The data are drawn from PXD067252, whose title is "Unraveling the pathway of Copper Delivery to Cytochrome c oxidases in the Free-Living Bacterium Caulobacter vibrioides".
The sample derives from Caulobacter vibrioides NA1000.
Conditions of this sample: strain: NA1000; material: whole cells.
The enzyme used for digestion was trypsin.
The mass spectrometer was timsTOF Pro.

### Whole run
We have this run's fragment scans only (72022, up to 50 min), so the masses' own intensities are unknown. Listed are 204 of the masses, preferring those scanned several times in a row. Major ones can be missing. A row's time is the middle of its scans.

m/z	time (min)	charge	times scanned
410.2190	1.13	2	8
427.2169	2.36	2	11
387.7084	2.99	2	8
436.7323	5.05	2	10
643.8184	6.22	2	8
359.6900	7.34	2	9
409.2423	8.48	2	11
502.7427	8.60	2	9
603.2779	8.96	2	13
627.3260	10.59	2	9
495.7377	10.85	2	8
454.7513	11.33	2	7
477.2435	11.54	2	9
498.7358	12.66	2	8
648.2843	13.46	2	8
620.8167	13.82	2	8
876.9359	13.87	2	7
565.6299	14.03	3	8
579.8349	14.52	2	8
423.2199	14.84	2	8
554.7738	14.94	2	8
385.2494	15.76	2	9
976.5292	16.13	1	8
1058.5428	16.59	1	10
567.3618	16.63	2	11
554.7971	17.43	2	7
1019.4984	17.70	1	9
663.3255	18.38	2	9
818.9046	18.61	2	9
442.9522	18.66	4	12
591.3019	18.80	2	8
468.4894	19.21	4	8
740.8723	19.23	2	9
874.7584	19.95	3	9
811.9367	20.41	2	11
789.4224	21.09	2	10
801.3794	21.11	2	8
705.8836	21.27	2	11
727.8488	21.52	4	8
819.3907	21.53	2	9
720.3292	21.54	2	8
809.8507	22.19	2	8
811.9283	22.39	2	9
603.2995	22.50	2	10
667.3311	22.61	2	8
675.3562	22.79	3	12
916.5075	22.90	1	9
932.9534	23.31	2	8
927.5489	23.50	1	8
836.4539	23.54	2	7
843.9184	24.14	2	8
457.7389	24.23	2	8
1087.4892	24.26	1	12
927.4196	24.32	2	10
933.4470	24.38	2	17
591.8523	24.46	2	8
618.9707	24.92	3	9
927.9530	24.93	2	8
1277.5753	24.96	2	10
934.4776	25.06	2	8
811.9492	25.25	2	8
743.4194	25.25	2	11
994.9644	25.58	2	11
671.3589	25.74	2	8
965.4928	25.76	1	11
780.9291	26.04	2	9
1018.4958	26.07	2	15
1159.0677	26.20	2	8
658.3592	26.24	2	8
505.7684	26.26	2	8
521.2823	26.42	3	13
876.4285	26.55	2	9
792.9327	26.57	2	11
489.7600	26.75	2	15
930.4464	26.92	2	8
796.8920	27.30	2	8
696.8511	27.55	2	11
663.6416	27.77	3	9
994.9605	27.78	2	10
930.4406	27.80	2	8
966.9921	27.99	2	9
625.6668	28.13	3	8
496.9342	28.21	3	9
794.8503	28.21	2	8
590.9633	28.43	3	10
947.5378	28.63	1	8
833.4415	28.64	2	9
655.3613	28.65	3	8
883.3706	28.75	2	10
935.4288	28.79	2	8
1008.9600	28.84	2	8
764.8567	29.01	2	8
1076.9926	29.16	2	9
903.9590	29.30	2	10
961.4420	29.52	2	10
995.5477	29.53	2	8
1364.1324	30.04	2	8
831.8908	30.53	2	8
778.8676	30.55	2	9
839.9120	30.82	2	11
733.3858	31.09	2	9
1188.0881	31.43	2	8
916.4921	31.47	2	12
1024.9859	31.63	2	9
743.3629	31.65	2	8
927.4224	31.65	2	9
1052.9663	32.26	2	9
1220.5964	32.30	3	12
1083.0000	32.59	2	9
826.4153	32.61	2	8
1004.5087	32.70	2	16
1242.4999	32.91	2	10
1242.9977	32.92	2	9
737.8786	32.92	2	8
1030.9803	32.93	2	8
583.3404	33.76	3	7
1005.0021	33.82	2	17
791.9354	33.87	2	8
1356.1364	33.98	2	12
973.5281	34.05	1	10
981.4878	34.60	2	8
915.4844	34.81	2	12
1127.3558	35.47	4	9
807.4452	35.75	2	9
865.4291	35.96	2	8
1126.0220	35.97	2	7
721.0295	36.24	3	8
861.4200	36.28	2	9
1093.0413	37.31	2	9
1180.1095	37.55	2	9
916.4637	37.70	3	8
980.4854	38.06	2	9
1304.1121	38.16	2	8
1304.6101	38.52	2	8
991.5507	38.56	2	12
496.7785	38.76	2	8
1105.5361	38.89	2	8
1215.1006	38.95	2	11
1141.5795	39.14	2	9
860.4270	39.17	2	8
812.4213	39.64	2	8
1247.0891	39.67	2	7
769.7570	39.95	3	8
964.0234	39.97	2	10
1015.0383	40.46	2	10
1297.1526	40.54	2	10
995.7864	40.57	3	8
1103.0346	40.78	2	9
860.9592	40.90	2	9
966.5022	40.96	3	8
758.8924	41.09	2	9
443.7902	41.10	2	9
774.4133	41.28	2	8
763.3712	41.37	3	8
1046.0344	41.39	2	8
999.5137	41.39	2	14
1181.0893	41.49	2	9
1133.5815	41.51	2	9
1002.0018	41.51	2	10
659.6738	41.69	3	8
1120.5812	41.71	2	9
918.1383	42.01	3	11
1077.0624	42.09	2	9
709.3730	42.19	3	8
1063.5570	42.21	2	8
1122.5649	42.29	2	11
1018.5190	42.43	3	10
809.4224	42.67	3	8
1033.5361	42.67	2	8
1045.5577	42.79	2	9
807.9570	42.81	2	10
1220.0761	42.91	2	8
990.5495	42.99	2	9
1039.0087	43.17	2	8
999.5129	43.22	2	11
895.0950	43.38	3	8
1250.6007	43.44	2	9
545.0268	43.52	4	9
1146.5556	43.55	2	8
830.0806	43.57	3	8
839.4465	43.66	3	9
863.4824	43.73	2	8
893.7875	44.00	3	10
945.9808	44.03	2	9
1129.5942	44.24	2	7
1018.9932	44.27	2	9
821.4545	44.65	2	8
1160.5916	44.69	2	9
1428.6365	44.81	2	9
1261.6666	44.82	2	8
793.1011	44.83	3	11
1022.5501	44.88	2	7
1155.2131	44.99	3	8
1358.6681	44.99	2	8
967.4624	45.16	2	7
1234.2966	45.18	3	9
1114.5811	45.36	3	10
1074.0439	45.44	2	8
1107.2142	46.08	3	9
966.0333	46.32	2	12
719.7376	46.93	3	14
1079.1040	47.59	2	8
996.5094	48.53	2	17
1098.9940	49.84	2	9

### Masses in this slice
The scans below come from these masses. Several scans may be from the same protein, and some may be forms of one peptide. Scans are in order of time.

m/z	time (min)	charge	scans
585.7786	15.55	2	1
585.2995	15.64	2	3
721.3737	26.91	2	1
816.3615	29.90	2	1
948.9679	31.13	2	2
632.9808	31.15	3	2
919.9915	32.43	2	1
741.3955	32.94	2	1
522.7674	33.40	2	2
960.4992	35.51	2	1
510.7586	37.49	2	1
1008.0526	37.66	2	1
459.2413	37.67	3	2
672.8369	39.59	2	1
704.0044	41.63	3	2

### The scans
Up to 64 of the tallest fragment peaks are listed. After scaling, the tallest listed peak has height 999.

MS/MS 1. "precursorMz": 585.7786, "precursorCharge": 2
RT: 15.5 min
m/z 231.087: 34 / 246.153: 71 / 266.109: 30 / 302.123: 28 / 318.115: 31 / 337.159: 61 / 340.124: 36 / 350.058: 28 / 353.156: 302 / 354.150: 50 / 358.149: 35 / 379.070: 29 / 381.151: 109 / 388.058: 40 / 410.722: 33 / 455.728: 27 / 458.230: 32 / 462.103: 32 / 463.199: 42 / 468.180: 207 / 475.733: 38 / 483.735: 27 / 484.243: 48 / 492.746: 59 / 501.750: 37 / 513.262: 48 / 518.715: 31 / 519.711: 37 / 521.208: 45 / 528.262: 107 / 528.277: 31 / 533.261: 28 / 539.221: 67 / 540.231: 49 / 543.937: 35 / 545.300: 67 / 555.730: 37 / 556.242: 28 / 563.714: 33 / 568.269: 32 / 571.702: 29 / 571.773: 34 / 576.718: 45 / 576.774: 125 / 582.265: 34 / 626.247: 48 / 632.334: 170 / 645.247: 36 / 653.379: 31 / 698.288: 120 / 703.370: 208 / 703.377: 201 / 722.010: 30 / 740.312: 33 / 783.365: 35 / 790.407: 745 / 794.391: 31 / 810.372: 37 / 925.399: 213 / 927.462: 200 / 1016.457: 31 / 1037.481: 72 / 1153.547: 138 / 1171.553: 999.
Shortlist: {"DAGHSASALDAR": 0.99}
Marked peaks:
m/z 231.087: 34 n/a / 246.153: 71 y2 / 266.109: 30 n/a / 302.123: 28 n/a / 318.115: 31 n/a / 337.159: 61 n/a / 340.124: 36 n/a / 350.058: 28 n/a / 353.156: 302 a4 / 354.150: 50 n/a / 358.149: 35 n/a / 379.070: 29 n/a / 381.151: 109 b4 / 388.058: 40 n/a / 410.722: 33 n/a / 455.728: 27 y9-NH3^2+ / 458.230: 32 n/a / 462.103: 32 n/a / 463.199: 42 b10^2+ / 468.180: 207 b5 / 475.733: 38 n/a / 483.735: 27 y10-H2O^2+ / 484.243: 48 n/a / 492.746: 59 y10^2+ / 501.750: 37 n/a / 513.262: 48 n/a / 518.715: 31 n/a / 519.711: 37 n/a / 521.208: 45 b6-H2O / 528.262: 107 y11^2+ / 528.277: 31 y5-NH3 / 533.261: 28 n/a / 539.221: 67 b6 / 540.231: 49 n/a / 543.937: 35 n/a / 545.300: 67 y5 / 555.730: 37 n/a / 556.242: 28 n/a / 563.714: 33 n/a / 568.269: 32 n/a / 571.702: 29 n/a / 571.773: 34 n/a / 576.718: 45 n/a / 576.774: 125 precursor-H2O^2+ / 582.265: 34 n/a / 626.247: 48 b7 / 632.334: 170 y6 / 645.247: 36 n/a / 653.379: 31 n/a / 698.288: 120 n/a / 703.370: 208 y7 / 703.377: 201 n/a / 722.010: 30 n/a / 740.312: 33 n/a / 783.365: 35 n/a / 790.407: 745 y8 / 794.391: 31 n/a / 810.372: 37 b9 / 925.399: 213 b10 / 927.462: 200 y9 / 1016.457: 31 n/a / 1037.481: 72 n/a / 1153.547: 138 n/a / 1171.553: 999 n/a.

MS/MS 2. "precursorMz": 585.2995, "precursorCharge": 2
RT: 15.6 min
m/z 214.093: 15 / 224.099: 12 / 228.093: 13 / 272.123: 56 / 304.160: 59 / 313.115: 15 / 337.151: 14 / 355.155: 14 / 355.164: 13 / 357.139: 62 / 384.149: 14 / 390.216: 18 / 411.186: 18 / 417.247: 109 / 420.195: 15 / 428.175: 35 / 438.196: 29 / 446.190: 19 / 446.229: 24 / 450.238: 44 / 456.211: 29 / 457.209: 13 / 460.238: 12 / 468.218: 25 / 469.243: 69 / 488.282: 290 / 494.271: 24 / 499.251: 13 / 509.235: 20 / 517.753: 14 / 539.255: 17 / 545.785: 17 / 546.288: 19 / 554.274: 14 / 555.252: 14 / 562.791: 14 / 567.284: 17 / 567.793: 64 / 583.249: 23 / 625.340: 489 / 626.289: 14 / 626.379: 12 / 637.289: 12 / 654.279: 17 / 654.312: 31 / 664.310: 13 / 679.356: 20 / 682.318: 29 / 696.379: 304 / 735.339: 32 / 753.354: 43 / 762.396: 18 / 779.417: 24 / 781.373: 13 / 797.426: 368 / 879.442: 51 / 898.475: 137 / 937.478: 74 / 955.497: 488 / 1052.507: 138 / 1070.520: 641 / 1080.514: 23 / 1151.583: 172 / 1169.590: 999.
Shortlist: {"VDGTTAHAIER": 0.50, "VDGTTAHALER": 0.50}
Leucine and isoleucine cannot be told apart here.
Marked peaks, assuming the first:
m/z 214.093: 15 n/a / 224.099: 12 n/a / 228.093: 13 n/a / 272.123: 56 b3 / 304.160: 59 y2 / 313.115: 15 n/a / 337.151: 14 n/a / 355.155: 14 n/a / 355.164: 13 b4-H2O / 357.139: 62 n/a / 384.149: 14 n/a / 390.216: 18 y7-H2O^2+ / 411.186: 18 n/a / 417.247: 109 y3 / 420.195: 15 n/a / 428.175: 35 n/a / 438.196: 29 n/a / 446.190: 19 n/a / 446.229: 24 n/a / 450.238: 44 n/a / 456.211: 29 b5-H2O / 457.209: 13 n/a / 460.238: 12 n/a / 468.218: 25 n/a / 469.243: 69 y9-H2O^2+ / 488.282: 290 y4 / 494.271: 24 n/a / 499.251: 13 n/a / 509.235: 20 n/a / 517.753: 14 n/a / 539.255: 17 n/a / 545.785: 17 n/a / 546.288: 19 n/a / 554.274: 14 n/a / 555.252: 14 n/a / 562.791: 14 n/a / 567.284: 17 n/a / 567.793: 64 n/a / 583.249: 23 n/a / 625.340: 489 y5 / 626.289: 14 n/a / 626.379: 12 n/a / 637.289: 12 n/a / 654.279: 17 n/a / 654.312: 31 n/a / 664.310: 13 b7-H2O / 679.356: 20 y6-NH3 / 682.318: 29 b7 / 696.379: 304 y6 / 735.339: 32 b8-H2O / 753.354: 43 b8 / 762.396: 18 n/a / 779.417: 24 y7-H2O / 781.373: 13 n/a / 797.426: 368 y7 / 879.442: 51 n/a / 898.475: 137 y8 / 937.478: 74 y9-H2O / 955.497: 488 y9 / 1052.507: 138 y10-H2O / 1070.520: 641 y10 / 1080.514: 23 n/a / 1151.583: 172 n/a / 1169.590: 999 precursor.

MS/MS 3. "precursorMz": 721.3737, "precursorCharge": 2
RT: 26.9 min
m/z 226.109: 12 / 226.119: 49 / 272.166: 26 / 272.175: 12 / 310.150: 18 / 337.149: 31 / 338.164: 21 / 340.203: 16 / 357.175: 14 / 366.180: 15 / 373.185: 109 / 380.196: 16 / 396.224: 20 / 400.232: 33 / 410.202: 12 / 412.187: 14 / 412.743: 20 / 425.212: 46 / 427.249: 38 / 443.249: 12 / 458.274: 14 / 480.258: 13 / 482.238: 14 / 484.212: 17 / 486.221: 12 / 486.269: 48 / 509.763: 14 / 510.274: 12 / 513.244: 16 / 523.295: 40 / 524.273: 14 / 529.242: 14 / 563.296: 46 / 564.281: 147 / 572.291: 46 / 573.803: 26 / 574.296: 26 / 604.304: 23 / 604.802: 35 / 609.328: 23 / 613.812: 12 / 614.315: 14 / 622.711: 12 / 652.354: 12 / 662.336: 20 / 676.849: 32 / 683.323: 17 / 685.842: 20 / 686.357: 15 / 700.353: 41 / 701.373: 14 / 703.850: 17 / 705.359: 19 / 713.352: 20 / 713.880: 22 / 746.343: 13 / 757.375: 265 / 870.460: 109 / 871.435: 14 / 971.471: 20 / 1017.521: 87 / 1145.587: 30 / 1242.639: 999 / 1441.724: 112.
Shortlist: {"AQPQFLGHYQPR": 0.99}
Marked peaks:
m/z 226.109: 12 n/a / 226.119: 49 int(QP) / 272.166: 26 n/a / 272.175: 12 y2 / 310.150: 18 n/a / 337.149: 31 n/a / 338.164: 21 n/a / 340.203: 16 n/a / 357.175: 14 n/a / 366.180: 15 n/a / 373.185: 109 int(PQF) / 380.196: 16 n/a / 396.224: 20 n/a / 400.232: 33 y3 / 410.202: 12 n/a / 412.187: 14 n/a / 412.743: 20 n/a / 425.212: 46 b4 / 427.249: 38 n/a / 443.249: 12 n/a / 458.274: 14 n/a / 480.258: 13 n/a / 482.238: 14 n/a / 484.212: 17 n/a / 486.221: 12 n/a / 486.269: 48 int(PQFL) / 509.763: 14 n/a / 510.274: 12 n/a / 513.244: 16 b9-NH3^2+ / 523.295: 40 n/a / 524.273: 14 n/a / 529.242: 14 n/a / 563.296: 46 y4 / 564.281: 147 n/a / 572.291: 46 b5 / 573.803: 26 n/a / 574.296: 26 n/a / 604.304: 23 n/a / 604.802: 35 n/a / 609.328: 23 n/a / 613.812: 12 n/a / 614.315: 14 n/a / 622.711: 12 n/a / 652.354: 12 n/a / 662.336: 20 n/a / 676.849: 32 n/a / 683.323: 17 y5-NH3 / 685.842: 20 y11^2+ / 686.357: 15 n/a / 700.353: 41 y5 / 701.373: 14 n/a / 703.850: 17 n/a / 705.359: 19 n/a / 713.352: 20 n/a / 713.880: 22 n/a / 746.343: 13 n/a / 757.375: 265 y6 / 870.460: 109 y7 / 871.435: 14 n/a / 971.471: 20 n/a / 1017.521: 87 y8 / 1145.587: 30 y9 / 1242.639: 999 y10 / 1441.724: 112 n/a.

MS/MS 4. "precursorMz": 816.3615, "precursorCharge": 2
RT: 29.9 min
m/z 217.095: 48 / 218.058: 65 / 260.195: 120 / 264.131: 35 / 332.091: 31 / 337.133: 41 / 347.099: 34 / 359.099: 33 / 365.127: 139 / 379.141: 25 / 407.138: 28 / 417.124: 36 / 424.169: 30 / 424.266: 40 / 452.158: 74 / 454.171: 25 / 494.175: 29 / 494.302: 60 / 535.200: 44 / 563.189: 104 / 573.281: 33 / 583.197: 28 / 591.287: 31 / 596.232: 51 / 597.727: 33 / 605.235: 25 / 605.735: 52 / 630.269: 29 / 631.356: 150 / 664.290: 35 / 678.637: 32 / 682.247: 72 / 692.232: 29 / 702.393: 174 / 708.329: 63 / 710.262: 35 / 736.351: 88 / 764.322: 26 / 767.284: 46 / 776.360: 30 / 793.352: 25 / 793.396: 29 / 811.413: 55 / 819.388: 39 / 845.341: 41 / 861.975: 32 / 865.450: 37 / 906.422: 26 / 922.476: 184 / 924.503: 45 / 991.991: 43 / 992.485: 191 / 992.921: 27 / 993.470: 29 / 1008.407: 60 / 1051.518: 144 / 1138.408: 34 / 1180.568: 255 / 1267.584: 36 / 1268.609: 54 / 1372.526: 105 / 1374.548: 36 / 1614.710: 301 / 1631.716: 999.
Shortlist: {"C(cam)GFSEEGYAHAYLK": 0.99}
Marked peaks:
m/z 217.095: 48 n/a / 218.058: 65 b2 / 260.195: 120 y2 / 264.131: 35 n/a / 332.091: 31 n/a / 337.133: 41 a3 / 347.099: 34 n/a / 359.099: 33 n/a / 365.127: 139 b3 / 379.141: 25 n/a / 407.138: 28 n/a / 417.124: 36 n/a / 424.169: 30 n/a / 424.266: 40 n/a / 452.158: 74 b4 / 454.171: 25 n/a / 494.175: 29 n/a / 494.302: 60 y4 / 535.200: 44 n/a / 563.189: 104 b5-H2O / 573.281: 33 n/a / 583.197: 28 n/a / 591.287: 31 n/a / 596.232: 51 b11-H2O^2+ / 597.727: 33 n/a / 605.235: 25 b11^2+ / 605.735: 52 n/a / 630.269: 29 n/a / 631.356: 150 y5 / 664.290: 35 n/a / 678.637: 32 n/a / 682.247: 72 n/a / 692.232: 29 b6-H2O / 702.393: 174 y6 / 708.329: 63 n/a / 710.262: 35 n/a / 736.351: 88 y13^2+ / 764.322: 26 n/a / 767.284: 46 n/a / 776.360: 30 n/a / 793.352: 25 n/a / 793.396: 29 n/a / 811.413: 55 n/a / 819.388: 39 n/a / 845.341: 41 n/a / 861.975: 32 n/a / 865.450: 37 y7 / 906.422: 26 n/a / 922.476: 184 y8 / 924.503: 45 n/a / 991.991: 43 n/a / 992.485: 191 n/a / 992.921: 27 n/a / 993.470: 29 n/a / 1008.407: 60 n/a / 1051.518: 144 y9 / 1138.408: 34 b10 / 1180.568: 255 y10 / 1267.584: 36 y11 / 1268.609: 54 n/a / 1372.526: 105 b12 / 1374.548: 36 n/a / 1614.710: 301 n/a / 1631.716: 999 precursor.

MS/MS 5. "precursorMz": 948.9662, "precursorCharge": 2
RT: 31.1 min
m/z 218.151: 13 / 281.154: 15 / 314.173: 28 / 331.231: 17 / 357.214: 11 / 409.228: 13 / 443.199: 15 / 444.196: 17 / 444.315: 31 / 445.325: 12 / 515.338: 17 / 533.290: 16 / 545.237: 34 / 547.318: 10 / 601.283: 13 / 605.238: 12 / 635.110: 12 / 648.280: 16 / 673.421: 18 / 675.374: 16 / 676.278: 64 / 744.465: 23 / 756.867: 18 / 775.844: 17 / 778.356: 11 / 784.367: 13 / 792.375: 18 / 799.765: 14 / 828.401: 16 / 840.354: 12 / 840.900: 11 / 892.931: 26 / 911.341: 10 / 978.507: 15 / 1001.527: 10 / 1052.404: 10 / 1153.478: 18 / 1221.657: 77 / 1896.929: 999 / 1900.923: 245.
Shortlist: {"LEAAC(cam)MPENHASAALLAK": 0.99}
Marked peaks:
m/z 218.151: 13 y2 / 281.154: 15 n/a / 314.173: 28 b3 / 331.231: 17 y3 / 357.214: 11 n/a / 409.228: 13 n/a / 443.199: 15 n/a / 444.196: 17 n/a / 444.315: 31 y4 / 445.325: 12 n/a / 515.338: 17 n/a / 533.290: 16 n/a / 545.237: 34 b5 / 547.318: 10 n/a / 601.283: 13 n/a / 605.238: 12 n/a / 635.110: 12 n/a / 648.280: 16 a6 / 673.421: 18 y7 / 675.374: 16 n/a / 676.278: 64 b6 / 744.465: 23 y8 / 756.867: 18 y14^2+ / 775.844: 17 n/a / 778.356: 11 n/a / 784.367: 13 n/a / 792.375: 18 y15^2+ / 799.765: 14 n/a / 828.401: 16 n/a / 840.354: 12 n/a / 840.900: 11 n/a / 892.931: 26 n/a / 911.341: 10 n/a / 978.507: 15 n/a / 1001.527: 10 n/a / 1052.404: 10 n/a / 1153.478: 18 b10 / 1221.657: 77 y12 / 1896.929: 999 precursor / 1900.923: 245 n/a.

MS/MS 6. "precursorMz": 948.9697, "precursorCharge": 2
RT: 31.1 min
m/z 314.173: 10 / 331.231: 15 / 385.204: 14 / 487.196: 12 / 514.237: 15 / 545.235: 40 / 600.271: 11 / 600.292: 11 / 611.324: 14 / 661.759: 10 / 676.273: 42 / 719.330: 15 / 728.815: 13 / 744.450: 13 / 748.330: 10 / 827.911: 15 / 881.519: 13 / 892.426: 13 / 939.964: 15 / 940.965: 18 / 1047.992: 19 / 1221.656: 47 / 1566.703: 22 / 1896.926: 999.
The same precursor as scan 5 and at about the same time. Recurring here: scan 5's b3, b5, b6, y3, y8 and y12.
Shortlist: {"LEAAC(cam)MPENHASAALLAK": 0.99}
Marked peaks:
m/z 314.173: 10 b3 / 331.231: 15 y3 / 385.204: 14 b4 / 487.196: 12 n/a / 514.237: 15 n/a / 545.235: 40 b5 / 600.271: 11 n/a / 600.292: 11 n/a / 611.324: 14 y12^2+ / 661.759: 10 n/a / 676.273: 42 b6 / 719.330: 15 n/a / 728.815: 13 n/a / 744.450: 13 y8 / 748.330: 10 n/a / 827.911: 15 y16^2+ / 881.519: 13 y9 / 892.426: 13 y17^2+ / 939.964: 15 precursor-H2O^2+ / 940.965: 18 n/a / 1047.992: 19 n/a / 1221.656: 47 y12 / 1566.703: 22 b15 / 1896.926: 999 precursor.

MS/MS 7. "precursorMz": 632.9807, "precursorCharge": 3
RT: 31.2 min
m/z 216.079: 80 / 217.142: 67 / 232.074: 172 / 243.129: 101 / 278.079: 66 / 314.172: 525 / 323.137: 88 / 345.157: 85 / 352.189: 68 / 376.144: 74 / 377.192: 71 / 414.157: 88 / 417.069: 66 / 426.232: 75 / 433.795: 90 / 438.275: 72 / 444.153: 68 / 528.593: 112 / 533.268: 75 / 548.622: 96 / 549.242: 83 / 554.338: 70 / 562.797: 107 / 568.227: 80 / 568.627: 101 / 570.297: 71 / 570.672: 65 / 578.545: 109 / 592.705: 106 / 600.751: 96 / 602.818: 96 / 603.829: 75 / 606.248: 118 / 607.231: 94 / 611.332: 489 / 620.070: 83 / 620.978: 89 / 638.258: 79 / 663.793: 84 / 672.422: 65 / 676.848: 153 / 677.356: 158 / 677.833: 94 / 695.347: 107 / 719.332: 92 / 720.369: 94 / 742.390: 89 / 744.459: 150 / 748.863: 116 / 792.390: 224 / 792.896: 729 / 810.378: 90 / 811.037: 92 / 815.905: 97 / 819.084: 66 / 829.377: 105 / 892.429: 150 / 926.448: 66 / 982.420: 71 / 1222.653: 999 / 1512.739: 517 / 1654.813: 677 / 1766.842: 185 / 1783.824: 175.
Same neutral mass as scan 5, in a different charge state and at about the same time. Recurring here: scan 5's b3, y8 and y15^2+.
Shortlist: {"LEAAC(cam)MPENHASAALLAK": 0.90}
Marked peaks:
m/z 216.079: 80 n/a / 217.142: 67 n/a / 232.074: 172 n/a / 243.129: 101 b2 / 278.079: 66 n/a / 314.172: 525 b3 / 323.137: 88 n/a / 345.157: 85 n/a / 352.189: 68 n/a / 376.144: 74 n/a / 377.192: 71 n/a / 414.157: 88 n/a / 417.069: 66 n/a / 426.232: 75 n/a / 433.795: 90 n/a / 438.275: 72 n/a / 444.153: 68 n/a / 528.593: 112 y15^3+ / 533.268: 75 n/a / 548.622: 96 n/a / 549.242: 83 int(PENHA) / 554.338: 70 n/a / 562.797: 107 y11^2+ / 568.227: 80 b10-H2O^2+ / 568.627: 101 n/a / 570.297: 71 n/a / 570.672: 65 n/a / 578.545: 109 n/a / 592.705: 106 n/a / 600.751: 96 n/a / 602.818: 96 y12-NH3^2+ / 603.829: 75 n/a / 606.248: 118 n/a / 607.231: 94 n/a / 611.332: 489 y12^2+ / 620.070: 83 n/a / 620.978: 89 n/a / 638.258: 79 n/a / 663.793: 84 n/a / 672.422: 65 n/a / 676.848: 153 y13^2+ / 677.356: 158 y13^2+ M+1 / 677.833: 94 n/a / 695.347: 107 n/a / 719.332: 92 n/a / 720.369: 94 n/a / 742.390: 89 n/a / 744.459: 150 y8 / 748.863: 116 n/a / 792.390: 224 y15^2+ / 792.896: 729 n/a / 810.378: 90 n/a / 811.037: 92 n/a / 815.905: 97 n/a / 819.084: 66 n/a / 829.377: 105 n/a / 892.429: 150 y17^2+ / 926.448: 66 n/a / 982.420: 71 n/a / 1222.653: 999 n/a / 1512.739: 517 y14 / 1654.813: 677 y16 / 1766.842: 185 y17-NH3 / 1783.824: 175 y17.

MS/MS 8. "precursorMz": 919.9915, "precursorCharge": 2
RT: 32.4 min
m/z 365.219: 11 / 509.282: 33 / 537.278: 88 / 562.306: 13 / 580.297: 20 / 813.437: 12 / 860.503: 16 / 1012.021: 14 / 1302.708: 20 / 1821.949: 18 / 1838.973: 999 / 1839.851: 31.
Shortlist: {"LTNAHPIIAEAQSQFAK": 0.60}
Marked peaks:
m/z 365.219: 11 y3 / 509.282: 33 a5 / 537.278: 88 b5 / 562.306: 13 y5-H2O / 580.297: 20 n/a / 813.437: 12 n/a / 860.503: 16 b8 / 1012.021: 14 n/a / 1302.708: 20 y12 / 1821.949: 18 n/a / 1838.973: 999 precursor / 1839.851: 31 n/a.

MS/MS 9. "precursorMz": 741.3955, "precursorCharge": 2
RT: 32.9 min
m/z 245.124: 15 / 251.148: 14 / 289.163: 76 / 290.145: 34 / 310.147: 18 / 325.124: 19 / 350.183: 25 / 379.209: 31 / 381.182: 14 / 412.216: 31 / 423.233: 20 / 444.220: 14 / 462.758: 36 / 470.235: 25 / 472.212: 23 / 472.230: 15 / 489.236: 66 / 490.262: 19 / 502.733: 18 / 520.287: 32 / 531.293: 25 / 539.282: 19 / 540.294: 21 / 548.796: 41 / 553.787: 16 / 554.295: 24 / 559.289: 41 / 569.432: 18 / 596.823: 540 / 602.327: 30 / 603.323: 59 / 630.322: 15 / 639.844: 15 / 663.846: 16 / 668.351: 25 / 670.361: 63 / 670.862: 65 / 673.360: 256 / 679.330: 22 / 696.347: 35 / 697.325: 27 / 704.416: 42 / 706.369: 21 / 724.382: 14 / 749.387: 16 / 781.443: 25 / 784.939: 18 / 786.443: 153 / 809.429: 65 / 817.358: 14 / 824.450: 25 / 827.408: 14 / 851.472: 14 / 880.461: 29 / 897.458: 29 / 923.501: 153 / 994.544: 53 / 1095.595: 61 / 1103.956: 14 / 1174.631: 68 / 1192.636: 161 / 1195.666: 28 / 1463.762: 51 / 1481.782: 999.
Shortlist: {"AAFPTAHLAIAENR": 0.99}
Marked peaks:
m/z 245.124: 15 n/a / 251.148: 14 int(HL) / 289.163: 76 y2 / 290.145: 34 b3 / 310.147: 18 n/a / 325.124: 19 n/a / 350.183: 25 n/a / 379.209: 31 n/a / 381.182: 14 n/a / 412.216: 31 n/a / 423.233: 20 int(TAHL) / 444.220: 14 n/a / 462.758: 36 n/a / 470.235: 25 b5-H2O / 472.212: 23 y4-NH3 / 472.230: 15 n/a / 489.236: 66 y4 / 490.262: 19 n/a / 502.733: 18 n/a / 520.287: 32 int(PTAHL) / 531.293: 25 a6 / 539.282: 19 n/a / 540.294: 21 n/a / 548.796: 41 n/a / 553.787: 16 n/a / 554.295: 24 n/a / 559.289: 41 b6 / 569.432: 18 n/a / 596.823: 540 y11^2+ / 602.327: 30 y5 / 603.323: 59 n/a / 630.322: 15 n/a / 639.844: 15 n/a / 663.846: 16 n/a / 668.351: 25 a7 / 670.361: 63 y12^2+ / 670.862: 65 y12^2+ M+1 / 673.360: 256 y6 / 679.330: 22 n/a / 696.347: 35 b7 / 697.325: 27 n/a / 704.416: 42 n/a / 706.369: 21 n/a / 724.382: 14 n/a / 749.387: 16 n/a / 781.443: 25 n/a / 784.939: 18 n/a / 786.443: 153 y7 / 809.429: 65 b8 / 817.358: 14 n/a / 824.450: 25 n/a / 827.408: 14 n/a / 851.472: 14 n/a / 880.461: 29 b9 / 897.458: 29 n/a / 923.501: 153 y8 / 994.544: 53 y9 / 1095.595: 61 y10 / 1103.956: 14 n/a / 1174.631: 68 y11-H2O / 1192.636: 161 y11 / 1195.666: 28 n/a / 1463.762: 51 n/a / 1481.782: 999 precursor.

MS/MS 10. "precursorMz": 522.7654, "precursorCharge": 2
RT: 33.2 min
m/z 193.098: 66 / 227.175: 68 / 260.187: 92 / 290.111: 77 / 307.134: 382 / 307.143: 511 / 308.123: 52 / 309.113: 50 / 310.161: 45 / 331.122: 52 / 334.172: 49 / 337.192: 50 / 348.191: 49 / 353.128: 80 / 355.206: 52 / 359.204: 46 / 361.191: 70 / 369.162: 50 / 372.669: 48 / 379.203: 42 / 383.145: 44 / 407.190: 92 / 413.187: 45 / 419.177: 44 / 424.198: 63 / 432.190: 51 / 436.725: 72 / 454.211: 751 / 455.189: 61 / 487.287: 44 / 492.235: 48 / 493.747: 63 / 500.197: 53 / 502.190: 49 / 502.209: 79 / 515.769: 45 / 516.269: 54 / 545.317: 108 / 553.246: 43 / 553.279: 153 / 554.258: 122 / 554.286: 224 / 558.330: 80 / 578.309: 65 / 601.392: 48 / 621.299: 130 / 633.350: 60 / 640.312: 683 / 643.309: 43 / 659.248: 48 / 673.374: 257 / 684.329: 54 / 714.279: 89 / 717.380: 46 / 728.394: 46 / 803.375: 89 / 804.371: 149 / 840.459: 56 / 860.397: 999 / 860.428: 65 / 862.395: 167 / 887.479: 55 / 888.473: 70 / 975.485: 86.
Shortlist: {"ALGYSVFC(cam)K": 0.99}
Marked peaks:
m/z 193.098: 66 n/a / 227.175: 68 n/a / 260.187: 92 n/a / 290.111: 77 int(GYS-H2O) / 307.134: 382 n/a / 307.143: 511 y2 / 308.123: 52 int(GYS) / 309.113: 50 n/a / 310.161: 45 n/a / 331.122: 52 n/a / 334.172: 49 n/a / 337.192: 50 n/a / 348.191: 49 n/a / 353.128: 80 n/a / 355.206: 52 n/a / 359.204: 46 n/a / 361.191: 70 n/a / 369.162: 50 n/a / 372.669: 48 n/a / 379.203: 42 n/a / 383.145: 44 n/a / 407.190: 92 int(GYSV) / 413.187: 45 n/a / 419.177: 44 n/a / 424.198: 63 n/a / 432.190: 51 n/a / 436.725: 72 n/a / 454.211: 751 y3 / 455.189: 61 n/a / 487.287: 44 n/a / 492.235: 48 n/a / 493.747: 63 n/a / 500.197: 53 n/a / 502.190: 49 n/a / 502.209: 79 n/a / 515.769: 45 n/a / 516.269: 54 n/a / 545.317: 108 n/a / 553.246: 43 n/a / 553.279: 153 y4 / 554.258: 122 n/a / 554.286: 224 n/a / 558.330: 80 n/a / 578.309: 65 n/a / 601.392: 48 n/a / 621.299: 130 n/a / 633.350: 60 n/a / 640.312: 683 y5 / 643.309: 43 n/a / 659.248: 48 n/a / 673.374: 257 n/a / 684.329: 54 n/a / 714.279: 89 n/a / 717.380: 46 n/a / 728.394: 46 n/a / 803.375: 89 y6 / 804.371: 149 n/a / 840.459: 56 n/a / 860.397: 999 y7 / 860.428: 65 n/a / 862.395: 167 n/a / 887.479: 55 n/a / 888.473: 70 n/a / 975.485: 86 n/a.

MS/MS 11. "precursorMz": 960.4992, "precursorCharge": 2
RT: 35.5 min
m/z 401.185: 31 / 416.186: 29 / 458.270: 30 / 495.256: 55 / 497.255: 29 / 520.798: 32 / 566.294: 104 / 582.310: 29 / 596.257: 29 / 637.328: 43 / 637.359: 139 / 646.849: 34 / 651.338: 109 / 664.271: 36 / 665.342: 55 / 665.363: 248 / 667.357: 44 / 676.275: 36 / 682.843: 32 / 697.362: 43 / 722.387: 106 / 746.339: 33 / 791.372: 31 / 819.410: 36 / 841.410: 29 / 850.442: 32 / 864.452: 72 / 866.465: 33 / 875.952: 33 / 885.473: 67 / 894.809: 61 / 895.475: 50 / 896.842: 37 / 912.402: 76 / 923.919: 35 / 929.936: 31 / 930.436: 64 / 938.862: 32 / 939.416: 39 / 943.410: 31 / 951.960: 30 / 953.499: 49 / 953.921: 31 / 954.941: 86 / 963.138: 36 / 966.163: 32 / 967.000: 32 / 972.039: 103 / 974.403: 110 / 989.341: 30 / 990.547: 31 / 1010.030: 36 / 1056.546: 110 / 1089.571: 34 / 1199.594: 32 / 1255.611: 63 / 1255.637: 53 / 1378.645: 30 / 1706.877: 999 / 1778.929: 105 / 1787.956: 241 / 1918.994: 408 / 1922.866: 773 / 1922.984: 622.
Shortlist: {"AAAPPSAVGAAPPMVAEGDLK": 0.90}
Marked peaks:
m/z 401.185: 31 n/a / 416.186: 29 n/a / 458.270: 30 n/a / 495.256: 55 b6 / 497.255: 29 n/a / 520.798: 32 n/a / 566.294: 104 b7 / 582.310: 29 n/a / 596.257: 29 n/a / 637.328: 43 n/a / 637.359: 139 n/a / 646.849: 34 n/a / 651.338: 109 n/a / 664.271: 36 n/a / 665.342: 55 n/a / 665.363: 248 b8 / 667.357: 44 n/a / 676.275: 36 n/a / 682.843: 32 n/a / 697.362: 43 n/a / 722.387: 106 b9 / 746.339: 33 n/a / 791.372: 31 n/a / 819.410: 36 n/a / 841.410: 29 n/a / 850.442: 32 n/a / 864.452: 72 b11 / 866.465: 33 n/a / 875.952: 33 n/a / 885.473: 67 n/a / 894.809: 61 n/a / 895.475: 50 n/a / 896.842: 37 n/a / 912.402: 76 n/a / 923.919: 35 n/a / 929.936: 31 n/a / 930.436: 64 n/a / 938.862: 32 n/a / 939.416: 39 n/a / 943.410: 31 n/a / 951.960: 30 n/a / 953.499: 49 n/a / 953.921: 31 n/a / 954.941: 86 n/a / 963.138: 36 n/a / 966.163: 32 n/a / 967.000: 32 n/a / 972.039: 103 n/a / 974.403: 110 n/a / 989.341: 30 n/a / 990.547: 31 n/a / 1010.030: 36 n/a / 1056.546: 110 y10 / 1089.571: 34 n/a / 1199.594: 32 n/a / 1255.611: 63 n/a / 1255.637: 53 y13 / 1378.645: 30 n/a / 1706.877: 999 y18 / 1778.929: 105 n/a / 1787.956: 241 n/a / 1918.994: 408 n/a / 1922.866: 773 n/a / 1922.984: 622 n/a.

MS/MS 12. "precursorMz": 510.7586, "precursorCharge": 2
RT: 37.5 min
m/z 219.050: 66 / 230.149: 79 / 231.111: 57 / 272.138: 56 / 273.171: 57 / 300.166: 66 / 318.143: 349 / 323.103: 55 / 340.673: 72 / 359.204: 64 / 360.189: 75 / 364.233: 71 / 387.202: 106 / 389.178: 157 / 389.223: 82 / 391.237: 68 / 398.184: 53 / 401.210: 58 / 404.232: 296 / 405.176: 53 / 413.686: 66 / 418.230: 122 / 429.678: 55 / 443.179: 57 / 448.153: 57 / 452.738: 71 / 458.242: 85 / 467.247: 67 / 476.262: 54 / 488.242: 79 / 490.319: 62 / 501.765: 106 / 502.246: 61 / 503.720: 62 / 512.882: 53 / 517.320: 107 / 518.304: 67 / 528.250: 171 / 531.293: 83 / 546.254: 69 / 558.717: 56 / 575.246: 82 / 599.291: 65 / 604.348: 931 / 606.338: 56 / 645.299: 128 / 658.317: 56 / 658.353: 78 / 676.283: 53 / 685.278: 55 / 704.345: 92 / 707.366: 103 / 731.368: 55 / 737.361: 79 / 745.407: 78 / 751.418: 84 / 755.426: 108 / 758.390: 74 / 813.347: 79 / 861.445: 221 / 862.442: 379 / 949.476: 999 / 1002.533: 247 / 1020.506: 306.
Shortlist: {"ADT(-h2o)FSLWAK": 0.60, "AD(-h2o)TFSLWAK": 0.30}
The site of the modification is ambiguous.
Marked peaks, assuming the first:
m/z 219.050: 66 n/a / 230.149: 79 n/a / 231.111: 57 n/a / 272.138: 56 n/a / 273.171: 57 n/a / 300.166: 66 n/a / 318.143: 349 n/a / 323.103: 55 n/a / 340.673: 72 n/a / 359.204: 64 n/a / 360.189: 75 n/a / 364.233: 71 n/a / 387.202: 106 y3-NH3 / 389.178: 157 n/a / 389.223: 82 n/a / 391.237: 68 n/a / 398.184: 53 n/a / 401.210: 58 n/a / 404.232: 296 y3 / 405.176: 53 n/a / 413.686: 66 n/a / 418.230: 122 n/a / 429.678: 55 n/a / 443.179: 57 n/a / 448.153: 57 n/a / 452.738: 71 n/a / 458.242: 85 int(SLWA) / 467.247: 67 n/a / 476.262: 54 n/a / 488.242: 79 n/a / 490.319: 62 n/a / 501.765: 106 precursor-H2O^2+ / 502.246: 61 precursor-NH3^2+ / 503.720: 62 n/a / 512.882: 53 n/a / 517.320: 107 y4 / 518.304: 67 n/a / 528.250: 171 n/a / 531.293: 83 n/a / 546.254: 69 n/a / 558.717: 56 n/a / 575.246: 82 n/a / 599.291: 65 b6-H2O / 604.348: 931 y5 / 606.338: 56 n/a / 645.299: 128 n/a / 658.317: 56 n/a / 658.353: 78 n/a / 676.283: 53 n/a / 685.278: 55 n/a / 704.345: 92 n/a / 707.366: 103 n/a / 731.368: 55 n/a / 737.361: 79 n/a / 745.407: 78 n/a / 751.418: 84 y6 / 755.426: 108 n/a / 758.390: 74 n/a / 813.347: 79 n/a / 861.445: 221 n/a / 862.442: 379 n/a / 949.476: 999 y8 / 1002.533: 247 n/a / 1020.506: 306 n/a.

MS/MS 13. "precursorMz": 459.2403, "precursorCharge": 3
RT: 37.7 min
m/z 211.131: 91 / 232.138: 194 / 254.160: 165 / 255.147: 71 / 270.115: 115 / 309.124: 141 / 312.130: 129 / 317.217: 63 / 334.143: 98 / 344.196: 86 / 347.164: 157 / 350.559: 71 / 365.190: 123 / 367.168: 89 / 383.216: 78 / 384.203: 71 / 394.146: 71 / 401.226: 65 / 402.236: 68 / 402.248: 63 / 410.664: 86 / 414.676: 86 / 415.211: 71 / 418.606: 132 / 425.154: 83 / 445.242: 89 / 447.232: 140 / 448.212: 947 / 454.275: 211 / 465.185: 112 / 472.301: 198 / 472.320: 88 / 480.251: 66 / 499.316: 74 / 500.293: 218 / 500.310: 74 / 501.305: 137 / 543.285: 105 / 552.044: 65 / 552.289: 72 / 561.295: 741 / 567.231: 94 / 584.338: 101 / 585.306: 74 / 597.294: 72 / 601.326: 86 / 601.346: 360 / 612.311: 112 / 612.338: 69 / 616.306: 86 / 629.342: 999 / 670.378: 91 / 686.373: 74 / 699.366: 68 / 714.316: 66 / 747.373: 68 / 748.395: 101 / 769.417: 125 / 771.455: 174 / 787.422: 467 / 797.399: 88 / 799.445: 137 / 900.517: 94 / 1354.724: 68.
Shortlist: {"RPFVEWLTDGR": 0.99}
Marked peaks:
m/z 211.131: 91 n/a / 232.138: 194 y2 / 254.160: 165 b2 / 255.147: 71 n/a / 270.115: 115 n/a / 309.124: 141 n/a / 312.130: 129 n/a / 317.217: 63 n/a / 334.143: 98 n/a / 344.196: 86 int(PFV) / 347.164: 157 y3 / 350.559: 71 n/a / 365.190: 123 y6-H2O^2+ / 367.168: 89 n/a / 383.216: 78 b3-H2O / 384.203: 71 b3-NH3 / 394.146: 71 n/a / 401.226: 65 b3 / 402.236: 68 n/a / 402.248: 63 n/a / 410.664: 86 n/a / 414.676: 86 n/a / 415.211: 71 n/a / 418.606: 132 n/a / 425.154: 83 n/a / 445.242: 89 n/a / 447.232: 140 n/a / 448.212: 947 y4 / 454.275: 211 n/a / 465.185: 112 n/a / 472.301: 198 a4 / 472.320: 88 n/a / 480.251: 66 n/a / 499.316: 74 n/a / 500.293: 218 b4 / 500.310: 74 n/a / 501.305: 137 n/a / 543.285: 105 y5-H2O / 552.044: 65 n/a / 552.289: 72 n/a / 561.295: 741 y5 / 567.231: 94 n/a / 584.338: 101 n/a / 585.306: 74 n/a / 597.294: 72 n/a / 601.326: 86 n/a / 601.346: 360 a5 / 612.311: 112 b5-NH3 / 612.338: 69 n/a / 616.306: 86 n/a / 629.342: 999 b5 / 670.378: 91 n/a / 686.373: 74 n/a / 699.366: 68 n/a / 714.316: 66 n/a / 747.373: 68 y6 / 748.395: 101 n/a / 769.417: 125 n/a / 771.455: 174 n/a / 787.422: 467 n/a / 797.399: 88 b6-H2O / 799.445: 137 n/a / 900.517: 94 n/a / 1354.724: 68 n/a.

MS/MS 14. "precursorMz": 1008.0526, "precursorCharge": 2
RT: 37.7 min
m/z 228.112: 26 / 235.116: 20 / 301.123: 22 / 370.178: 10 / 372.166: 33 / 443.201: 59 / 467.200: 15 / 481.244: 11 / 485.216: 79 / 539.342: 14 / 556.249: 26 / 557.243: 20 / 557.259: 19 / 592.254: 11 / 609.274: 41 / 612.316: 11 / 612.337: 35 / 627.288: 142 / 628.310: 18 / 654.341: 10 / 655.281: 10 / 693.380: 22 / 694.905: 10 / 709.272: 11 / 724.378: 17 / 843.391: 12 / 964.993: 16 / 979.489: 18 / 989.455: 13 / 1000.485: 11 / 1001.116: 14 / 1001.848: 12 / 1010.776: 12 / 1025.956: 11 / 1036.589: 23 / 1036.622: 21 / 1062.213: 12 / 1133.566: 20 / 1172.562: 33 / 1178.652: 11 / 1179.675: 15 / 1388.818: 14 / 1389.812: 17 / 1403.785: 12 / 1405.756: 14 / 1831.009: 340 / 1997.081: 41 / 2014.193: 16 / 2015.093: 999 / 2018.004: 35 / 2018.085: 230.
Shortlist: {"SPHYAAPIAAPITLPAEAPK": 0.90}
Marked peaks:
m/z 228.112: 26 n/a / 235.116: 20 n/a / 301.123: 22 n/a / 370.178: 10 n/a / 372.166: 33 int(HYA) / 443.201: 59 int(HYAA) / 467.200: 15 b4-H2O / 481.244: 11 b10-H2O^2+ / 485.216: 79 b4 / 539.342: 14 n/a / 556.249: 26 b5 / 557.243: 20 n/a / 557.259: 19 n/a / 592.254: 11 n/a / 609.274: 41 b6-H2O / 612.316: 11 n/a / 612.337: 35 y6 / 627.288: 142 b6 / 628.310: 18 n/a / 654.341: 10 n/a / 655.281: 10 n/a / 693.380: 22 b14-H2O^2+ / 694.905: 10 y14^2+ / 709.272: 11 n/a / 724.378: 17 n/a / 843.391: 12 n/a / 964.993: 16 n/a / 979.489: 18 b10 / 989.455: 13 n/a / 1000.485: 11 n/a / 1001.116: 14 n/a / 1001.848: 12 n/a / 1010.776: 12 n/a / 1025.956: 11 n/a / 1036.589: 23 y10 / 1036.622: 21 n/a / 1062.213: 12 n/a / 1133.566: 20 n/a / 1172.562: 33 n/a / 1178.652: 11 n/a / 1179.675: 15 n/a / 1388.818: 14 y14 / 1389.812: 17 y14 M+1 / 1403.785: 12 b14 / 1405.756: 14 n/a / 1831.009: 340 y18 / 1997.081: 41 n/a / 2014.193: 16 n/a / 2015.093: 999 precursor / 2018.004: 35 n/a / 2018.085: 230 n/a.

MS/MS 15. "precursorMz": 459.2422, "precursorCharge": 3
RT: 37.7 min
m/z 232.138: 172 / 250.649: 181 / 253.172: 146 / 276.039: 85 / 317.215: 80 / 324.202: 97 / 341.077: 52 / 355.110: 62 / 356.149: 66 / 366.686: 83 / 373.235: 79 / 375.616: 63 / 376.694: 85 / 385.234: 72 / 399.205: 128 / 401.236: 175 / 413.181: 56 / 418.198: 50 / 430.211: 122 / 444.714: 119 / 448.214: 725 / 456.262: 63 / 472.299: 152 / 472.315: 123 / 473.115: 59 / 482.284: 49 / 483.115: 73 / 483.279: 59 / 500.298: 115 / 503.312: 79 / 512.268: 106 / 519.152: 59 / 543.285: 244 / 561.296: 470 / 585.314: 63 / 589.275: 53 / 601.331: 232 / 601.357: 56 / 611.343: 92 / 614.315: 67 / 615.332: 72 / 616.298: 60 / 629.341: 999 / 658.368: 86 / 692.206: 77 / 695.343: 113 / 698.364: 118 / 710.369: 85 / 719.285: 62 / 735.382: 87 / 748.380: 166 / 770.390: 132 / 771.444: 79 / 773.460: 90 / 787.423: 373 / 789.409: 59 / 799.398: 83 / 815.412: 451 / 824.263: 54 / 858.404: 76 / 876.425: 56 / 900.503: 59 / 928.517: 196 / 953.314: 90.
Same precursor as scan 13 and at about the same time. Shared peaks include scan 13's b3, b4, b5, y2, y4 and y5.
Shortlist: {"RPFVEWLTDGR": 0.99}
Marked peaks:
m/z 232.138: 172 y2 / 250.649: 181 b4^2+ / 253.172: 146 n/a / 276.039: 85 n/a / 317.215: 80 n/a / 324.202: 97 n/a / 341.077: 52 n/a / 355.110: 62 n/a / 356.149: 66 n/a / 366.686: 83 n/a / 373.235: 79 a3 / 375.616: 63 n/a / 376.694: 85 n/a / 385.234: 72 n/a / 399.205: 128 b6-H2O^2+ / 401.236: 175 b3 / 413.181: 56 n/a / 418.198: 50 n/a / 430.211: 122 y4-H2O / 444.714: 119 n/a / 448.214: 725 y4 / 456.262: 63 n/a / 472.299: 152 a4 / 472.315: 123 n/a / 473.115: 59 n/a / 482.284: 49 b4-H2O / 483.115: 73 n/a / 483.279: 59 b4-NH3 / 500.298: 115 b4 / 503.312: 79 n/a / 512.268: 106 n/a / 519.152: 59 n/a / 543.285: 244 y5-H2O / 561.296: 470 y5 / 585.314: 63 n/a / 589.275: 53 n/a / 601.331: 232 n/a / 601.357: 56 n/a / 611.343: 92 n/a / 614.315: 67 n/a / 615.332: 72 n/a / 616.298: 60 n/a / 629.341: 999 b5 / 658.368: 86 n/a / 692.206: 77 n/a / 695.343: 113 n/a / 698.364: 118 n/a / 710.369: 85 n/a / 719.285: 62 n/a / 735.382: 87 n/a / 748.380: 166 n/a / 770.390: 132 n/a / 771.444: 79 n/a / 773.460: 90 n/a / 787.423: 373 a6 / 789.409: 59 n/a / 799.398: 83 n/a / 815.412: 451 b6 / 824.263: 54 n/a / 858.404: 76 y7-H2O / 876.425: 56 y7 / 900.503: 59 a7 / 928.517: 196 b7 / 953.314: 90 n/a.

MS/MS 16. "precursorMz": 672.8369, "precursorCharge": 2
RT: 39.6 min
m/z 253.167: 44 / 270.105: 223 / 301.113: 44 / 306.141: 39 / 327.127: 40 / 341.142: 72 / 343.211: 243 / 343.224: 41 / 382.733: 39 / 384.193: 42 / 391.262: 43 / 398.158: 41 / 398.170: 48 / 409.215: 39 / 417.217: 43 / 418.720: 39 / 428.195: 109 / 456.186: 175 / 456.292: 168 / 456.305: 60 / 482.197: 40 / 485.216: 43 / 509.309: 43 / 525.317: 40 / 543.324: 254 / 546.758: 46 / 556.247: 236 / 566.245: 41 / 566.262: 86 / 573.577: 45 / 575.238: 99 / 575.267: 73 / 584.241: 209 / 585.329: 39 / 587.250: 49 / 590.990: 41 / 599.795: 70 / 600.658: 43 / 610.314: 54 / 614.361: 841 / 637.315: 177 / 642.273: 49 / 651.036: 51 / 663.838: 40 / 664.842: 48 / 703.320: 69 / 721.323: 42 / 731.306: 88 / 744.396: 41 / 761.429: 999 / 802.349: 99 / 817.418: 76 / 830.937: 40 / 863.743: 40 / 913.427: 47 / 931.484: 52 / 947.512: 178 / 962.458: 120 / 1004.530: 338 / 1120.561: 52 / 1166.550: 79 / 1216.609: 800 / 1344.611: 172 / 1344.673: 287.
Shortlist: {"AGPDGWFASLPAR": 0.99}
Marked peaks:
m/z 253.167: 44 n/a / 270.105: 223 n/a / 301.113: 44 n/a / 306.141: 39 n/a / 327.127: 40 int(GPDG) / 341.142: 72 b4 / 343.211: 243 y3 / 343.224: 41 n/a / 382.733: 39 n/a / 384.193: 42 n/a / 391.262: 43 n/a / 398.158: 41 n/a / 398.170: 48 b5 / 409.215: 39 n/a / 417.217: 43 n/a / 418.720: 39 n/a / 428.195: 109 n/a / 456.186: 175 int(PDGW) / 456.292: 168 y4 / 456.305: 60 n/a / 482.197: 40 n/a / 485.216: 43 n/a / 509.309: 43 n/a / 525.317: 40 y5-H2O / 543.324: 254 y5 / 546.758: 46 n/a / 556.247: 236 a6 / 566.245: 41 b6-H2O / 566.262: 86 n/a / 573.577: 45 n/a / 575.238: 99 n/a / 575.267: 73 n/a / 584.241: 209 b6 / 585.329: 39 n/a / 587.250: 49 n/a / 590.990: 41 n/a / 599.795: 70 y11-H2O^2+ / 600.658: 43 n/a / 610.314: 54 n/a / 614.361: 841 y6 / 637.315: 177 y12^2+ / 642.273: 49 n/a / 651.036: 51 n/a / 663.838: 40 precursor-H2O^2+ / 664.842: 48 n/a / 703.320: 69 a7 / 721.323: 42 n/a / 731.306: 88 b7 / 744.396: 41 y7-NH3 / 761.429: 999 y7 / 802.349: 99 b8 / 817.418: 76 n/a / 830.937: 40 n/a / 863.743: 40 n/a / 913.427: 47 n/a / 931.484: 52 n/a / 947.512: 178 y8 / 962.458: 120 n/a / 1004.530: 338 y9 / 1120.561: 52 n/a / 1166.550: 79 n/a / 1216.609: 800 y11 / 1344.611: 172 n/a / 1344.673: 287 precursor.

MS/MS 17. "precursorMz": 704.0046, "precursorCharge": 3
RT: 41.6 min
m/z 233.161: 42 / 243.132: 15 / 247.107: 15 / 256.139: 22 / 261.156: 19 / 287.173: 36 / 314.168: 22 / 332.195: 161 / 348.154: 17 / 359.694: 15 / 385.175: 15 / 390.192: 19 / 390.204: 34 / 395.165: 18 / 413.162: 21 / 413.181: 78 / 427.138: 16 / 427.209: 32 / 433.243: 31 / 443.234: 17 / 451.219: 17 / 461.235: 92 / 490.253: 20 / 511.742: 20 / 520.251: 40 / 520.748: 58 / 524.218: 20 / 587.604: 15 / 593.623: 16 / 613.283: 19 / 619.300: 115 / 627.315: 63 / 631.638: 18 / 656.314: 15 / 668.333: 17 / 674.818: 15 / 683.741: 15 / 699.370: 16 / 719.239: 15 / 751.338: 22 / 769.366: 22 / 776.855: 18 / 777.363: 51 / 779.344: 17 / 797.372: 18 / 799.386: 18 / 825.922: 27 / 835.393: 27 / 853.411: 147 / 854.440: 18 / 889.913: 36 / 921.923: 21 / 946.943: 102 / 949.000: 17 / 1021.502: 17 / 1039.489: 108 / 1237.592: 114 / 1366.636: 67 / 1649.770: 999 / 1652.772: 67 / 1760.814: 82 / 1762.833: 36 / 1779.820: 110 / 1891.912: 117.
Shortlist: {"AFLEPWEPTWPEHDLSR": 0.99}
Marked peaks:
m/z 233.161: 42 int(FL-CO) / 243.132: 15 int(LE) / 247.107: 15 n/a / 256.139: 22 n/a / 261.156: 19 int(FL) / 287.173: 36 n/a / 314.168: 22 y5^2+ / 332.195: 161 b3 / 348.154: 17 n/a / 359.694: 15 n/a / 385.175: 15 n/a / 390.192: 19 n/a / 390.204: 34 n/a / 395.165: 18 n/a / 413.162: 21 n/a / 413.181: 78 int(EPW) / 427.138: 16 n/a / 427.209: 32 y7^2+ / 433.243: 31 a4 / 443.234: 17 b4-H2O / 451.219: 17 n/a / 461.235: 92 b4 / 490.253: 20 y4 / 511.742: 20 y8-NH3^2+ / 520.251: 40 y8^2+ / 520.748: 58 n/a / 524.218: 20 n/a / 587.604: 15 n/a / 593.623: 16 n/a / 613.283: 19 n/a / 619.300: 115 y10^2+ / 627.315: 63 y5 / 631.638: 18 n/a / 656.314: 15 n/a / 668.333: 17 n/a / 674.818: 15 y11-H2O^2+ / 683.741: 15 n/a / 699.370: 16 n/a / 719.239: 15 n/a / 751.338: 22 n/a / 769.366: 22 n/a / 776.855: 18 y12^2+ / 777.363: 51 n/a / 779.344: 17 n/a / 797.372: 18 n/a / 799.386: 18 n/a / 825.922: 27 n/a / 835.393: 27 y7-H2O / 853.411: 147 y7 / 854.440: 18 n/a / 889.913: 36 y14^2+ / 921.923: 21 n/a / 946.943: 102 n/a / 949.000: 17 n/a / 1021.502: 17 y8-H2O / 1039.489: 108 y8 / 1237.592: 114 y10 / 1366.636: 67 y11 / 1649.770: 999 y13 / 1652.772: 67 n/a / 1760.814: 82 y14-H2O / 1762.833: 36 n/a / 1779.820: 110 n/a / 1891.912: 117 y15.

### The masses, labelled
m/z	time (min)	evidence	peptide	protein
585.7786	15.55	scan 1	DAGHSASALDAR	ABC transporter ATP-binding protein (A0A0H3CAU5)
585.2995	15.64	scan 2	VDGTTAHAIER (I or L uncertain)	Glycosyltransferase family 99 protein WbsX (A0A0H3C4C1)
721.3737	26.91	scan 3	AQPQFLGHYQPR	Glycosyltransferase family 99 protein WbsX (A0A0H3C4C1)
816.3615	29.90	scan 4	C(cam)GFSEEGYAHAYLK	Ribosomal-protein-S5-alanine acetyltransferase (A0A0H3CF45)
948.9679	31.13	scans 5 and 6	LEAAC(cam)MPENHASAALLAK	Ribosomal-protein-S5-alanine acetyltransferase (A0A0H3CF45)
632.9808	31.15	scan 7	LEAAC(cam)MPENHASAALLAK	Ribosomal-protein-S5-alanine acetyltransferase (A0A0H3CF45)
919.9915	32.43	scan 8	LTNAHPIIAEAQSQFAK (uncertain)	Glycosyltransferase family 99 protein WbsX (A0A0H3C4C1), if the peptide is right
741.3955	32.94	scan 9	AAFPTAHLAIAENR	Glycosyltransferase family 99 protein WbsX (A0A0H3C4C1)
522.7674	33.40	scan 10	ALGYSVFC(cam)K	Glycosyltransferase family 99 protein WbsX (A0A0H3C4C1)
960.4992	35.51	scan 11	AAAPPSAVGAAPPMVAEGDLK	ABC transporter ATP-binding protein (A0A0H3CAU5)
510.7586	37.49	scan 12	ADT(-h2o)FSLWAK (site uncertain)	CAAX prenyl protease 2/Lysostaphin resistance protein A-like domain-containing protein (Q9AAC3)
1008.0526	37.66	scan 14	SPHYAAPIAAPITLPAEAPK	Glycosyltransferase family 99 protein WbsX (A0A0H3C4C1)
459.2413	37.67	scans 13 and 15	RPFVEWLTDGR	CAAX prenyl protease 2/Lysostaphin resistance protein A-like domain-containing protein (Q9AAC3)
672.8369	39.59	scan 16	AGPDGWFASLPAR	Glycosyltransferase family 99 protein WbsX (A0A0H3C4C1)
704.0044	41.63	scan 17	AFLEPWEPTWPEHDLSR	Ribosomal-protein-S5-alanine acetyltransferase (A0A0H3CF45)

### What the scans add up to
- Scans 1 and 11: 2 peptides of ABC transporter ATP-binding protein (CCNA_01985, A0A0H3CAU5). These scans cover residues 71-82 and 182-202 of its 589 residues.
- Scans 2, 3, 9, 10, 14 and 16: 6 peptides of Glycosyltransferase family 99 protein WbsX (CCNA_00669, A0A0H3C4C1). These scans cover residues 90-102, 202-221, 253-264, 637-650, 666-674 and 791-801 of its 818 residues. Scan 8 may belong here too.
- Scans 4, 5, 6, 7 and 17: 3 peptides of Ribosomal-protein-S5-alanine acetyltransferase (CCNA_03508, A0A0H3CF45). These scans cover residues 43-59 and 144-175 of its 192 residues.
- Scans 12, 13 and 15: 2 peptides of CAAX prenyl protease 2/Lysostaphin resistance protein A-like domain-containing protein (CC_0679, Q9AAC3). These scans cover residues 83-93 and 279-287 of its 291 residues.